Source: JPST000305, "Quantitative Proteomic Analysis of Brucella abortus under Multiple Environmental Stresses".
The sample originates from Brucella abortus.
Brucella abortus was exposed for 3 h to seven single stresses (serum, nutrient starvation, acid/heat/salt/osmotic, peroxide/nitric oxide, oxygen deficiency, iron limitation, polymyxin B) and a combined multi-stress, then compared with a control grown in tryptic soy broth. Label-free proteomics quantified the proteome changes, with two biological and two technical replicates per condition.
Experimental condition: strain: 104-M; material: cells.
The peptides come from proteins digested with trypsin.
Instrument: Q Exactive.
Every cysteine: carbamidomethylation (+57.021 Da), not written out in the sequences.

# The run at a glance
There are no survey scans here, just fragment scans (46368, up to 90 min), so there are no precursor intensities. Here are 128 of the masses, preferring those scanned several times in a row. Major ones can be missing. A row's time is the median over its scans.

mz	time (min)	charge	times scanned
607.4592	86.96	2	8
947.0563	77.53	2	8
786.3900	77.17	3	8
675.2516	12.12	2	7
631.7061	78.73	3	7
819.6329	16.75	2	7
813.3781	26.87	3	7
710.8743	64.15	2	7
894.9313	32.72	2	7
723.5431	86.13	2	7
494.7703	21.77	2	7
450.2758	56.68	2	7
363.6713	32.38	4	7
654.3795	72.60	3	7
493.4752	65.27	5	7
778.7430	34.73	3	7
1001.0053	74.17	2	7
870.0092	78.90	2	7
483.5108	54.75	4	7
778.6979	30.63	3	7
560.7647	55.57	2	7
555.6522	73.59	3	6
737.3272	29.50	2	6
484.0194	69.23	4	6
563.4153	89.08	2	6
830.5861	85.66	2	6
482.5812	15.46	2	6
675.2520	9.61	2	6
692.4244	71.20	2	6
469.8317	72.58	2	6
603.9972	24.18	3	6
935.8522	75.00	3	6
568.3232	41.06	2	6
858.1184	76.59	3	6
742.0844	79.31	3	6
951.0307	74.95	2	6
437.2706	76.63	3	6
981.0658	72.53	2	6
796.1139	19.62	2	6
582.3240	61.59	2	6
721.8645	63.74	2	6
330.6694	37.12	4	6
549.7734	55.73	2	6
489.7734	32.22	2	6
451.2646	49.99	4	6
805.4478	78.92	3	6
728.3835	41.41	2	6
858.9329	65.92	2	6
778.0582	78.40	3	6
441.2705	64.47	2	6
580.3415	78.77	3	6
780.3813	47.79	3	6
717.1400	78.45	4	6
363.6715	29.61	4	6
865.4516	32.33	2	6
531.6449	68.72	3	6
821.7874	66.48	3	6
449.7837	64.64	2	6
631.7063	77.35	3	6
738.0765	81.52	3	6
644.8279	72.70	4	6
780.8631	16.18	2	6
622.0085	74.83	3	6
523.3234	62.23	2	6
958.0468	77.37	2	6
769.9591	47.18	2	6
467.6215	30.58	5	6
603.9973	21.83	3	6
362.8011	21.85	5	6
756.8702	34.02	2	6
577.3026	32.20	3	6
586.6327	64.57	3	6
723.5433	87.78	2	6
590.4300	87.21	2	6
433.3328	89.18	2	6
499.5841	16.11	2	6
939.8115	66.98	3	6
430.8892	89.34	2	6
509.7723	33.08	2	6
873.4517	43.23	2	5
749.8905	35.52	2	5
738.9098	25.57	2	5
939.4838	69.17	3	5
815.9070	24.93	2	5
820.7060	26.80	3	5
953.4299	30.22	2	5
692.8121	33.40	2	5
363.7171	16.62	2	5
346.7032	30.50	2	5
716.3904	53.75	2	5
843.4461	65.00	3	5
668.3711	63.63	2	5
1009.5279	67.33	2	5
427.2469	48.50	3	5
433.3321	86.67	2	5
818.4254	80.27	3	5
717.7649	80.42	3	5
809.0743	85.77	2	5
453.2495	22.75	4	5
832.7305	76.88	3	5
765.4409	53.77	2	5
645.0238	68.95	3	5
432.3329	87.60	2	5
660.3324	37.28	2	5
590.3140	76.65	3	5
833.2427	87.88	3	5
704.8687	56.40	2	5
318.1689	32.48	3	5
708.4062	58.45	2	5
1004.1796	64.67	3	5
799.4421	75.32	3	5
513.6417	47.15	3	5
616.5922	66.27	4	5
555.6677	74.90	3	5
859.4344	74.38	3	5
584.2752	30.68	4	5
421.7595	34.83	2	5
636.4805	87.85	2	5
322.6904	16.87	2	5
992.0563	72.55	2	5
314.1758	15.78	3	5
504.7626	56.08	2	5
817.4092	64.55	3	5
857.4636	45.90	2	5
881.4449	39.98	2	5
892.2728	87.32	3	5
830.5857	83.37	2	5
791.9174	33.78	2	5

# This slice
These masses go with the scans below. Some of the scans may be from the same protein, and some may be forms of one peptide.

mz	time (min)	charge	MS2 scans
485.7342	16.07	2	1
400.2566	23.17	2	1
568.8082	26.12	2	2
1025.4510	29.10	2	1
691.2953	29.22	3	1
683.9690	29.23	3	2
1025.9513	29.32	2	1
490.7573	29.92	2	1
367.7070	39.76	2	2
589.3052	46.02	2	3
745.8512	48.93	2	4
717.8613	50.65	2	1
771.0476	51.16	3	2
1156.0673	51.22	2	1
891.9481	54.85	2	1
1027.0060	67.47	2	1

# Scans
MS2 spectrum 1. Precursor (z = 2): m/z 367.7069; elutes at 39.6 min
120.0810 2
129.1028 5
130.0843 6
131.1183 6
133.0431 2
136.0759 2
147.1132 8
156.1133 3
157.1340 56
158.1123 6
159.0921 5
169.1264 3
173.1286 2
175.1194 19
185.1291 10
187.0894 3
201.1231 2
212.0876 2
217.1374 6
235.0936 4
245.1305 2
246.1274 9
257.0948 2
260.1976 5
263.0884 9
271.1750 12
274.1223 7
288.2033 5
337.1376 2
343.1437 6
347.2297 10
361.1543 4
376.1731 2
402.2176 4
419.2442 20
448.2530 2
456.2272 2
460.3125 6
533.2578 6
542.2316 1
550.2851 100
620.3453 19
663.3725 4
Putative peptide: no reliable match

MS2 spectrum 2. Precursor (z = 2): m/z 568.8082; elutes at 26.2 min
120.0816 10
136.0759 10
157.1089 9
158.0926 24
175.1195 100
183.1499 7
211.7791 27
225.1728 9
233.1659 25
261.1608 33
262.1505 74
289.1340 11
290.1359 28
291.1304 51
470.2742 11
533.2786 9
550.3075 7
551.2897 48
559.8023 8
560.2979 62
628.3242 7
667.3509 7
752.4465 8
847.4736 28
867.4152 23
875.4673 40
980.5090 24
Putative peptide: RIAEIYESR
Confidence in the match: 99%
Protein: aldehyde dehydrogenase (NAD(+)) (BruAb2_0555, Q578G2)
Fragment matches: 175.1195 is y1, 262.1505 is y2, 560.2979 is precursor-NH3++, 875.4673 is b7, 847.4736 is a7, 980.5090 is y8, 158.0926 is y1-NH3, 867.4152 is y7, 470.2742 is b4, 136.0759 is imm. Y, 157.1089 is y1-H2O, 559.8023 is precursor-H2O++, 667.3509 is y5

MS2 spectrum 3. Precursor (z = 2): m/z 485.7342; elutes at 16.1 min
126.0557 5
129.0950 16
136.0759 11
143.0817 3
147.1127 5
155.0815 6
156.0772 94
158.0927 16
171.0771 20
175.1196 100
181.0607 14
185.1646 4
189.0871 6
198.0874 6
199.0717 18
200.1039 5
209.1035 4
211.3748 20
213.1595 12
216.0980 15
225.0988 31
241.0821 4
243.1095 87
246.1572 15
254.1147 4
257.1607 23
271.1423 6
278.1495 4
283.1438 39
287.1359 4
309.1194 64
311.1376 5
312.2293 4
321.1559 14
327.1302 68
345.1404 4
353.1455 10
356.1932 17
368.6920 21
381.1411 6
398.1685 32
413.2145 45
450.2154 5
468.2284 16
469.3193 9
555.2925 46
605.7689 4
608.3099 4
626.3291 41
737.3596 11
Putative peptide: ESQAAAGLSH
Confidence in the match: 99%
Protein: aldehyde dehydrogenase (NAD(+)) (BruAb2_0555, Q578G2)
Fragment matches: 156.0772 is y1, 243.1095 is y2, 327.1302 is b3-H2O, 555.2925 is y6, 413.2145 is y4, 626.3291 is y7, 398.1685 is b4-H2O, 225.0988 is y2-H2O, 368.6920 is y8-H2O++, 199.0717 is b2-H2O, 356.1932 is y3, 216.0980 is int SQ, 737.3596 is y8-NH3, 271.1423 is int QAA, 189.0871 is a2, 198.0874 is int SQ-H2O, 200.1039 is int QA, 608.3099 is y7-H2O, 278.1495 is y6++, 345.1404 is b3, 287.1359 is int SQA, 143.0817 is int AA

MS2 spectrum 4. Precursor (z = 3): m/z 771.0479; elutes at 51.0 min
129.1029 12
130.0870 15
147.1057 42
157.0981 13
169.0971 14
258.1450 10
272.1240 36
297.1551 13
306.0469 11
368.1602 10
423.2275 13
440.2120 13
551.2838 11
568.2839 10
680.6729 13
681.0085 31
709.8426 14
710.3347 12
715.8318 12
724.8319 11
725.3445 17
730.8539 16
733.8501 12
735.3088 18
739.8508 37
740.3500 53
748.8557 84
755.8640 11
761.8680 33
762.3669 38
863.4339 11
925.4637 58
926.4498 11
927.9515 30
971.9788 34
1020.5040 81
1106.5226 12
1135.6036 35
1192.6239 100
Putative peptide: VGDPAQEGDHIGPLSSSIQFEK
Confidence in the match: 99%
Protein: aldehyde dehydrogenase (NAD(+)) (BruAb2_0555, Q578G2)
Fragment matches: 1192.6239 is y11, 1020.5040 is y19++, 925.4637 is y8, 272.1240 is b3, 1135.6036 is y10, 971.9788 is y18++, 681.0085 is y19+++ isotope, 927.9515 is y17-NH3++, 130.0870 is y1-NH3, 169.0971 is int PA, 423.2275 is y3, 157.0981 is b2, 297.1551 is int PAQ, 680.6729 is y19+++, 440.2120 is b5, 129.1029 is a2, 1106.5226 is y21++, 551.2838 is y4, 863.4339 is y16-H2O++, 568.2839 is b6, 258.1450 is y2-H2O

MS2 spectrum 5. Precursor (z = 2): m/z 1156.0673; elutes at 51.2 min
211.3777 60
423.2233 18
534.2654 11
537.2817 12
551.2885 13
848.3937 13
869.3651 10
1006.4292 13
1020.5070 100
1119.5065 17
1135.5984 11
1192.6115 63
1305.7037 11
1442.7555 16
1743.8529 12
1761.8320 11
The same neutral mass as scan 4, at another charge and at about the same time. The peaks in common include scan 4's y3, y4, y10, y11 and y19++.
Putative peptide: VGDPAQEGDHIGPLSSSIQFEK
Confidence in the match: 90%
Protein: aldehyde dehydrogenase (NAD(+)) (BruAb2_0555, Q578G2)
Fragment matches: 1020.5070 is y19++, 1192.6115 is y11, 423.2233 is y3, 1119.5065 is b11, 1442.7555 is y13, 1006.4292 is b10, 551.2885 is y4, 1743.8529 is y16, 1305.7037 is y12, 1135.5984 is y10, 869.3651 is b9

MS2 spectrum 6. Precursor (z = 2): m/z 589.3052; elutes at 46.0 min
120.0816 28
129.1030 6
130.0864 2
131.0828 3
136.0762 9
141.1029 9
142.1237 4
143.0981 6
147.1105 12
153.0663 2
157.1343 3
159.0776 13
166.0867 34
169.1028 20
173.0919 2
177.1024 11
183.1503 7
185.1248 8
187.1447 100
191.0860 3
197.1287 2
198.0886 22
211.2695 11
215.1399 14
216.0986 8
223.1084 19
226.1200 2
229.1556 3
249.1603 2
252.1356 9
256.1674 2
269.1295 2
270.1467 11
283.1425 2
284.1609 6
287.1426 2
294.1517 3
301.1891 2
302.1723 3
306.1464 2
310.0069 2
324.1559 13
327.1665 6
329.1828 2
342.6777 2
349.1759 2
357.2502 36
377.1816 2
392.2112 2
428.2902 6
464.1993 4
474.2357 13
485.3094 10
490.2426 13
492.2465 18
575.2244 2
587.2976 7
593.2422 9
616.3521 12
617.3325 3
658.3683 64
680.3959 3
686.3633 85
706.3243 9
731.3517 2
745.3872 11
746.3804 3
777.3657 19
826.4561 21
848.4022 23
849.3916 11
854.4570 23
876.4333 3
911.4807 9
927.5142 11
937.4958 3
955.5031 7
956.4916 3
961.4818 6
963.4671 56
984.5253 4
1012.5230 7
Putative peptide: TISMEMGAPIK
Confidence in the match: 99%
Protein: aldehyde dehydrogenase (NAD(+)) (BruAb2_0555, Q578G2)
Fragment matches: 187.1447 is a2, 963.4671 is y9, 357.2502 is y3, 215.1399 is b2, 616.3521 is y6, 745.3872 is y7, 485.3094 is y5, 428.2902 is y4, 284.1609 is b3-H2O, 129.1030 is y1-H2O, 876.4333 is y8, 302.1723 is b3, 130.0864 is y1-NH3, 197.1287 is b2-H2O, 226.1200 is int GAP

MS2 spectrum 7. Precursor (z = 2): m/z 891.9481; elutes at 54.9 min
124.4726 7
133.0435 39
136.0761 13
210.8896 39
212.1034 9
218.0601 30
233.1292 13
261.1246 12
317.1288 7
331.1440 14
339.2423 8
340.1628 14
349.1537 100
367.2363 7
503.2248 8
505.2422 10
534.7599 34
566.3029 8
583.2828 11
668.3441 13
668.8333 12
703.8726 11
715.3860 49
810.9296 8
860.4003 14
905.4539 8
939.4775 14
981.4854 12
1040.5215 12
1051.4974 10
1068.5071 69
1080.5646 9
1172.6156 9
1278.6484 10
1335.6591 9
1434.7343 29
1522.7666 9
Putative peptide: YPNQTVVHEPIGVCGL
Confidence in the match: 99%
Protein: aldehyde dehydrogenase (NAD(+)) (BruAb2_0555, Q578G2)
Fragment matches: 349.1537 is y3, 1068.5071 is b9, 715.3860 is y7, 133.0435 is imm. C(cam), 534.7599 is b9++, 218.0601 is int CG, 1434.7343 is b13, 331.1440 is y3-H2O, 340.1628 is int PNQ, 939.4775 is b8, 233.1292 is a2, 136.0761 is imm. Y, 668.3441 is b12++, 1040.5215 is a9, 981.4854 is y9, 261.1246 is b2, 583.2828 is b10++, 1278.6484 is b11, 1051.4974 is b9-NH3, 505.2422 is y5, 1335.6591 is b12, 1522.7666 is y14, 1080.5646 is y10, 212.1034 is int PN, 503.2248 is b4, 317.1288 is int GVC, 367.2363 is int PIGV

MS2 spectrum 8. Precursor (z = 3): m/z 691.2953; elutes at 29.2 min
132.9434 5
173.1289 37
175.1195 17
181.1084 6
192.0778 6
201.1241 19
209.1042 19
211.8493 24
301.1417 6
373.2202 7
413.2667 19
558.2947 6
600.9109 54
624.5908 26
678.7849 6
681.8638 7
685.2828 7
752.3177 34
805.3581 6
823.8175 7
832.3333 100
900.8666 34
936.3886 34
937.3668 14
Putative peptide: SLAHCFENTGQSCNAPTR, carrying a sodium ion in place of a proton (+21.982 Da) at an undetermined site
Confidence in the match: 90%
Protein: aldehyde dehydrogenase (NAD(+)) (BruAb2_0555, Q578G2)
Fragment matches: 832.3333 is y14++, 600.9109 is y15+++, 173.1289 is a2, 936.3886 is y16++, 752.3177 is y13++, 900.8666 is y15++, 624.5908 is y16+++, 209.1042 is int AH, 201.1241 is b2, 175.1195 is y1, 823.8175 is y14-NH3++, 373.2202 is y3, 805.3581 is y7, 678.7849 is y12++, 181.1084 is int AH-CO

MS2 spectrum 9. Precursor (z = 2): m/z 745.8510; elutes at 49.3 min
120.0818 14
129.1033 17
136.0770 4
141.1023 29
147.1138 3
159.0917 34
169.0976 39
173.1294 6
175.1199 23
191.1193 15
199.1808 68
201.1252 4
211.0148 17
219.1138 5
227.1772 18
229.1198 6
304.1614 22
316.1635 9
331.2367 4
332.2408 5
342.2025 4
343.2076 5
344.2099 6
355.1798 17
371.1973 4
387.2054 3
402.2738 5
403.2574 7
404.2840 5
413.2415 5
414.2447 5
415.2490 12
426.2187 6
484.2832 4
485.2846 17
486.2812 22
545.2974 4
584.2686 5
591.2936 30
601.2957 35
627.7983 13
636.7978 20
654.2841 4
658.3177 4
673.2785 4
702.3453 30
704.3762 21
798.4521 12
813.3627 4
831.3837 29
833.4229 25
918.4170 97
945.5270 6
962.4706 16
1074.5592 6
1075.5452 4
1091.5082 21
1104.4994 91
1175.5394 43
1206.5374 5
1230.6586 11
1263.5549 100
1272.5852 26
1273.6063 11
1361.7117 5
Putative peptide: AFPAWSETPAEER
Confidence in the match: 99%
Protein: aldehyde dehydrogenase (NAD(+)) (BruAb2_0555, Q578G2)
Fragment matches: 918.4170 is y8, 1104.4994 is y9, 1175.5394 is y10, 169.0976 is int PA, 601.2957 is y5, 159.0917 is imm. W, 702.3453 is y6, 141.1023 is int PA-CO, 831.3837 is y7, 1272.5852 is y11, 175.1199 is y1, 304.1614 is y2, 636.7978 is y11++, 355.1798 is int PAW, 191.1193 is a2, 120.0818 is imm. F, 627.7983 is y11-H2O++, 316.1635 is b3, 219.1138 is b2, 584.2686 is y5-NH3, 813.3627 is y7-H2O, 387.2054 is b4
Probably mixed in: LIGDEEEIGMVER, 2+, precursor 745.37. Ions: 227.1772 is b2, 591.2936 is y5, 704.3762 is y6, 833.4229 is y7, 1091.5082 is y9, 1206.5374 is y10, 1263.5549 is y11

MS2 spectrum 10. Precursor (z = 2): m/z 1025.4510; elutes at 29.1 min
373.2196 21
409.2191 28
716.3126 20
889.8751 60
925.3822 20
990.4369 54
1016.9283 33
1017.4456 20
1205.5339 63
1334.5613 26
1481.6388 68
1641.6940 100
Against scan 8, this peptide measures about 21.98 Da lighter. The peaks in common include scan 8's y3. Shifted by that mass, divided by the ion's charge: that scan's y15++ to 889.8751, y16++ to 925.3822.
Putative peptide: SLAHCFENTGQSCNAPTR
Confidence in the match: 90%
Protein: aldehyde dehydrogenase (NAD(+)) (BruAb2_0555, Q578G2)
Fragment matches: 1641.6940 is y14, 1481.6388 is y13, 1205.5339 is y11, 889.8751 is y15++, 990.4369 is y9, 1016.9283 is precursor-NH3++, 409.2191 is b4, 1334.5613 is y12, 373.2196 is y3, 716.3126 is b6, 925.3822 is y16++

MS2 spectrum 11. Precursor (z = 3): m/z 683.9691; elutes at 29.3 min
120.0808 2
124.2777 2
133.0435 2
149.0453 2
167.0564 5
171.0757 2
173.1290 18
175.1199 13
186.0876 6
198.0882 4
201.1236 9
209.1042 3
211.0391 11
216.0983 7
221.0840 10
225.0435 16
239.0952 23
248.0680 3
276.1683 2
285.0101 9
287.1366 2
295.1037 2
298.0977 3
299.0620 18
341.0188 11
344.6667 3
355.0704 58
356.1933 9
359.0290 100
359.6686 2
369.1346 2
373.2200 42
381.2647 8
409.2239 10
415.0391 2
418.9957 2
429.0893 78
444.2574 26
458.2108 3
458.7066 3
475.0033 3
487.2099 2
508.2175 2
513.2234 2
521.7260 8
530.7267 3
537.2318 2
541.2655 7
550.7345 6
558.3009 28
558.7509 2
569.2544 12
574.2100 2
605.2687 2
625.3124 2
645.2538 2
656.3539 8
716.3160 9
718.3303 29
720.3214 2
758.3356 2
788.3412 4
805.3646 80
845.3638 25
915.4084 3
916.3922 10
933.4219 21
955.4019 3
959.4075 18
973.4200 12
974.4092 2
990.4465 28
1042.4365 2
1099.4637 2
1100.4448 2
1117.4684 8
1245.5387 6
Same neutral mass as scan 10, in a different charge state and at about the same time. Recurring here: scan 10's b4, b6, y3 and y9.
Putative peptide: SLAHCFENTGQSCNAPTR
Confidence in the match: 99%
Protein: aldehyde dehydrogenase (NAD(+)) (BruAb2_0555, Q578G2)
Fragment matches: 805.3646 is y7, 373.2200 is y3, 718.3303 is y6, 990.4465 is y9, 558.3009 is y5, 444.2574 is y4, 845.3638 is b7, 933.4219 is y8, 959.4075 is b8, 173.1290 is a2, 175.1199 is y1, 569.2544 is b5, 973.4200 is y9-NH3, 409.2239 is b4, 916.3922 is y8-NH3, 356.1933 is y3-NH3, 716.3160 is b6, 201.1236 is b2, 521.7260 is b9-H2O++, 1117.4684 is b10, 216.0983 is int NT, 541.2655 is y5-NH3, 550.7345 is b10-NH3++, 186.0876 is int GQ, 1245.5387 is b11, 788.3412 is y7-NH3, 198.0882 is int NT-H2O, 915.4084 is y8-H2O, 298.0977 is int HC, 530.7267 is b9++, 458.2108 is y8-H2O++, 209.1042 is int AH, 458.7066 is y8-NH3++, 359.6686 is y6++, 1042.4365 is b9-H2O, 133.0435 is imm. C(cam), 574.2100 is int HCFE, 276.1683 is y2, 369.1346 is int AHC, 1100.4448 is b10-NH3, 1099.4637 is b10-H2O, 487.2099 is y9-NH3++, 120.0808 is imm. F, 287.1366 is int TGQ

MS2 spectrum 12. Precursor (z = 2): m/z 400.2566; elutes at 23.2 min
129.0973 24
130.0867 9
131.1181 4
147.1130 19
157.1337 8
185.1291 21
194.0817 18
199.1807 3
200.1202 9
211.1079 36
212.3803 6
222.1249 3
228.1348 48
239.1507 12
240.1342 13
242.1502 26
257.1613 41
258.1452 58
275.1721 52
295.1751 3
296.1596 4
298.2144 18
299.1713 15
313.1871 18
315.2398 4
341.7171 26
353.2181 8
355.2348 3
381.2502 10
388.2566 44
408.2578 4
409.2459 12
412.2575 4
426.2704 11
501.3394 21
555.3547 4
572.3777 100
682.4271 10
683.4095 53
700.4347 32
Putative peptide: VQALIQK
Confidence in the match: 99%
Protein: aldehyde dehydrogenase (NAD(+)) (BruAb2_0555, Q578G2)
Fragment matches: 572.3777 is y5, 258.1452 is y2-NH3, 683.4095 is y6-NH3, 275.1721 is y2, 228.1348 is b2, 388.2566 is y3, 257.1613 is y2-H2O, 211.1079 is b2-NH3, 700.4347 is y6, 242.1502 is int IQ, 185.1291 is int AL, 501.3394 is y4, 147.1130 is y1, 298.2144 is int ALI, 313.1871 is int QAL, 299.1713 is b3, 426.2704 is int QALI, 130.0867 is y1-NH3, 157.1337 is int AL-CO, 412.2575 is b4, 555.3547 is y5-NH3, 355.2348 is int LIQ

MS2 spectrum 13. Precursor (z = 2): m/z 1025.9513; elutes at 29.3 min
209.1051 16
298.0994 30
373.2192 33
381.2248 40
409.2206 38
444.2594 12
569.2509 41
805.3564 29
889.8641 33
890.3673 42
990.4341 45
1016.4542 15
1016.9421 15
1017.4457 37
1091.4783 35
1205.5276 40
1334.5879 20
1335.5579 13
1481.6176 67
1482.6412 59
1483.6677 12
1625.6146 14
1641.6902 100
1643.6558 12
Putative peptide: SLAHCFENTGQSCNAPTR with an M+1 precursor
Confidence in the match: 99%
Protein: aldehyde dehydrogenase (NAD(+)) (BruAb2_0555, Q578G2)
Fragment matches: 1641.6902 is y14, 1481.6176 is y13, 990.4341 is y9, 890.3673 is y15++ isotope, 569.2509 is b5, 381.2248 is a4, 1205.5276 is y11, 409.2206 is b4, 1017.4457 is precursor-NH3++ isotope, 1091.4783 is y10, 373.2192 is y3, 889.8641 is y15++, 805.3564 is y7, 1334.5879 is y12, 1016.4542 is precursor-H2O++, 1016.9421 is precursor-NH3++, 444.2594 is y4

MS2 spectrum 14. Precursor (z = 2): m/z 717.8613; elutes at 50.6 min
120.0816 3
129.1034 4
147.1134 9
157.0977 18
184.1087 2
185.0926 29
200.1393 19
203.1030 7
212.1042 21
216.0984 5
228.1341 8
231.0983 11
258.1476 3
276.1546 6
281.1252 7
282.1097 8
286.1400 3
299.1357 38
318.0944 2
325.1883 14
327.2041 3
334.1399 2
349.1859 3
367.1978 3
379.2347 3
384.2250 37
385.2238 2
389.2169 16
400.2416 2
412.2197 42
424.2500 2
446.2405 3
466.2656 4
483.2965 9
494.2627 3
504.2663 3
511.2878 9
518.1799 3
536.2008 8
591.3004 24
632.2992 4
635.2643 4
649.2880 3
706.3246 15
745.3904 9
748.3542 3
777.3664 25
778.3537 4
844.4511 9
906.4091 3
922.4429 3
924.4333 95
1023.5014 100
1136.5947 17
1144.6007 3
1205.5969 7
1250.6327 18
Putative peptide: SPNIVFADSDLEK
Confidence in the match: 99%
Protein: aldehyde dehydrogenase (NAD(+)) (BruAb2_0555, Q578G2)
Fragment matches: 1023.5014 is y9, 924.4333 is y8, 412.2197 is b4, 299.1357 is b3, 384.2250 is a4, 185.0926 is b2, 777.3664 is y7, 591.3004 is y5, 212.1042 is int PN, 200.1393 is int NI-CO, 1250.6327 is y11, 157.0977 is a2, 1136.5947 is y10, 706.3246 is y6, 325.1883 is int PNI, 511.2878 is b5, 147.1134 is y1, 483.2965 is a5, 228.1341 is int NI, 282.1097 is b3-NH3, 281.1252 is b3-H2O, 276.1546 is y2, 129.1034 is y1-H2O, 494.2627 is b5-NH3, 504.2663 is y4, 327.2041 is int NIV, 258.1476 is y2-H2O, 120.0816 is imm. F, 318.0944 is int DSD, 334.1399 is int FAD, 184.1087 is int PN-CO
Probably mixed in: TEFDVVLADGGANK, 2+, precursor 718.36. Ions: 231.0983 is b2, 389.2169 is y4, 446.2405 is y5, 632.2992 is y7, 745.3904 is y8, 844.4511 is y9

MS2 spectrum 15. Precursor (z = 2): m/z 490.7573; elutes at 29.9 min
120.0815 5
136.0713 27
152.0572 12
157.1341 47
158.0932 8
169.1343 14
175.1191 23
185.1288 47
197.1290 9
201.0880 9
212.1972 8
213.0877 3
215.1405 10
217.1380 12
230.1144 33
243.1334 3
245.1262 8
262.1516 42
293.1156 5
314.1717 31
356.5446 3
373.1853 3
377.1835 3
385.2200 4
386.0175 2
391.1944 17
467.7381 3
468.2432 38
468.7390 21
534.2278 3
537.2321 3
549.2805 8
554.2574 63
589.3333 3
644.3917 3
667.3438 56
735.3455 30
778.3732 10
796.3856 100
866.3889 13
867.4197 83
Relative to scan 2, the neutral mass is about 156.10 Da lighter. Shared peaks include that scan's y1, y2, y5 and y7. Shifted by that mass: that scan's b4 to 314.1717 (b3 here).
Putative peptide: IAEIYESR
Confidence in the match: 99%
Protein: aldehyde dehydrogenase (NAD(+)) (BruAb2_0555, Q578G2)
Fragment matches: 796.3856 is y6, 867.4197 is y7, 554.2574 is y4, 667.3438 is y5, 157.1341 is a2, 185.1288 is b2, 262.1516 is y2, 314.1717 is b3, 175.1191 is y1, 391.1944 is y3, 778.3732 is y6-H2O, 215.1405 is int EI-CO, 201.0880 is int AE, 245.1262 is y2-NH3, 158.0932 is y1-NH3, 293.1156 is int YE, 243.1334 is int EI, 537.2321 is y4-NH3, 373.1853 is y3-H2O

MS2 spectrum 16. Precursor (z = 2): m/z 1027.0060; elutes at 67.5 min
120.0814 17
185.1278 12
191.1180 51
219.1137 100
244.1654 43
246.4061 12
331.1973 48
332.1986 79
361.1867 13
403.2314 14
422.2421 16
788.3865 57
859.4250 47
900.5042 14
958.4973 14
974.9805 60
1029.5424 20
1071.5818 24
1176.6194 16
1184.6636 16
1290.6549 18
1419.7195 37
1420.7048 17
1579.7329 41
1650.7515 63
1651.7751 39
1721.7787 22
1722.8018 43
Putative peptide: AFIAACENFEVEEVLSPK
Confidence in the match: 99%
Protein: aldehyde dehydrogenase (NAD(+)) (BruAb2_0555, Q578G2)
Fragment matches: 219.1137 is b2, 332.1986 is b3, 1650.7515 is y14, 191.1180 is a2, 331.1973 is y3, 244.1654 is y2, 1722.8018 is b15, 1579.7329 is y13, 1419.7195 is y12, 1721.7787 is y15, 1029.5424 is y9, 1290.6549 is y11, 120.0814 is imm. F, 1176.6194 is y10, 900.5042 is y8, 403.2314 is b4, 185.1278 is int IA
Probably mixed in: ELAGAVDTLILVAPGGAETTR, 2+, precursor 1027.56. Ions: 788.3865 is y8, 859.4250 is y9, 958.4973 is y10, 1071.5818 is y11, 1184.6636 is y12

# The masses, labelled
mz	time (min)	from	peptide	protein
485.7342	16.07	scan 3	ESQAAAGLSH	aldehyde dehydrogenase (NAD(+)) (Q578G2)
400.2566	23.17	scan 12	VQALIQK	aldehyde dehydrogenase (NAD(+)) (Q578G2)
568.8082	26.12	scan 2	RIAEIYESR	aldehyde dehydrogenase (NAD(+)) (Q578G2)
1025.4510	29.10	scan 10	SLAHCFENTGQSCNAPTR	aldehyde dehydrogenase (NAD(+)) (Q578G2)
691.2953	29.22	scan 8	SLAHCFENTGQSCNAPTR + a sodium ion in place of a proton (+21.982 Da) (site open)	aldehyde dehydrogenase (NAD(+)) (Q578G2)
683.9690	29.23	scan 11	SLAHCFENTGQSCNAPTR	aldehyde dehydrogenase (NAD(+)) (Q578G2)
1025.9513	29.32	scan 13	SLAHCFENTGQSCNAPTR with an M+1 precursor	aldehyde dehydrogenase (NAD(+)) (Q578G2)
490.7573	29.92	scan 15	IAEIYESR	aldehyde dehydrogenase (NAD(+)) (Q578G2)
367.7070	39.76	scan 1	unlabelled	-
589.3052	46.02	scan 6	TISMEMGAPIK	aldehyde dehydrogenase (NAD(+)) (Q578G2)
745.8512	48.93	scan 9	AFPAWSETPAEER	aldehyde dehydrogenase (NAD(+)) (Q578G2)
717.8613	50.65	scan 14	SPNIVFADSDLEK	aldehyde dehydrogenase (NAD(+)) (Q578G2)
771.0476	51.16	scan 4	VGDPAQEGDHIGPLSSSIQFEK	aldehyde dehydrogenase (NAD(+)) (Q578G2)
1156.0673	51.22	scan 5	VGDPAQEGDHIGPLSSSIQFEK	aldehyde dehydrogenase (NAD(+)) (Q578G2)
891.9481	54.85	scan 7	YPNQTVVHEPIGVCGL	aldehyde dehydrogenase (NAD(+)) (Q578G2)
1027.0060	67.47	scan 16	AFIAACENFEVEEVLSPK	aldehyde dehydrogenase (NAD(+)) (Q578G2)

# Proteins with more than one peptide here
- Scans 2, 3, 4, 5, 6, 7, 8, 9, 10, 11, 12, 13, 14, 15 and 16: 11 peptides of aldehyde dehydrogenase (NAD(+)) (BruAb2_0555, Q578G2). These scans cover residues 30-42, 48-56, 63-73, 77-86, 89-122, 230-242, 247-264 and 288-316 of its 452 residues.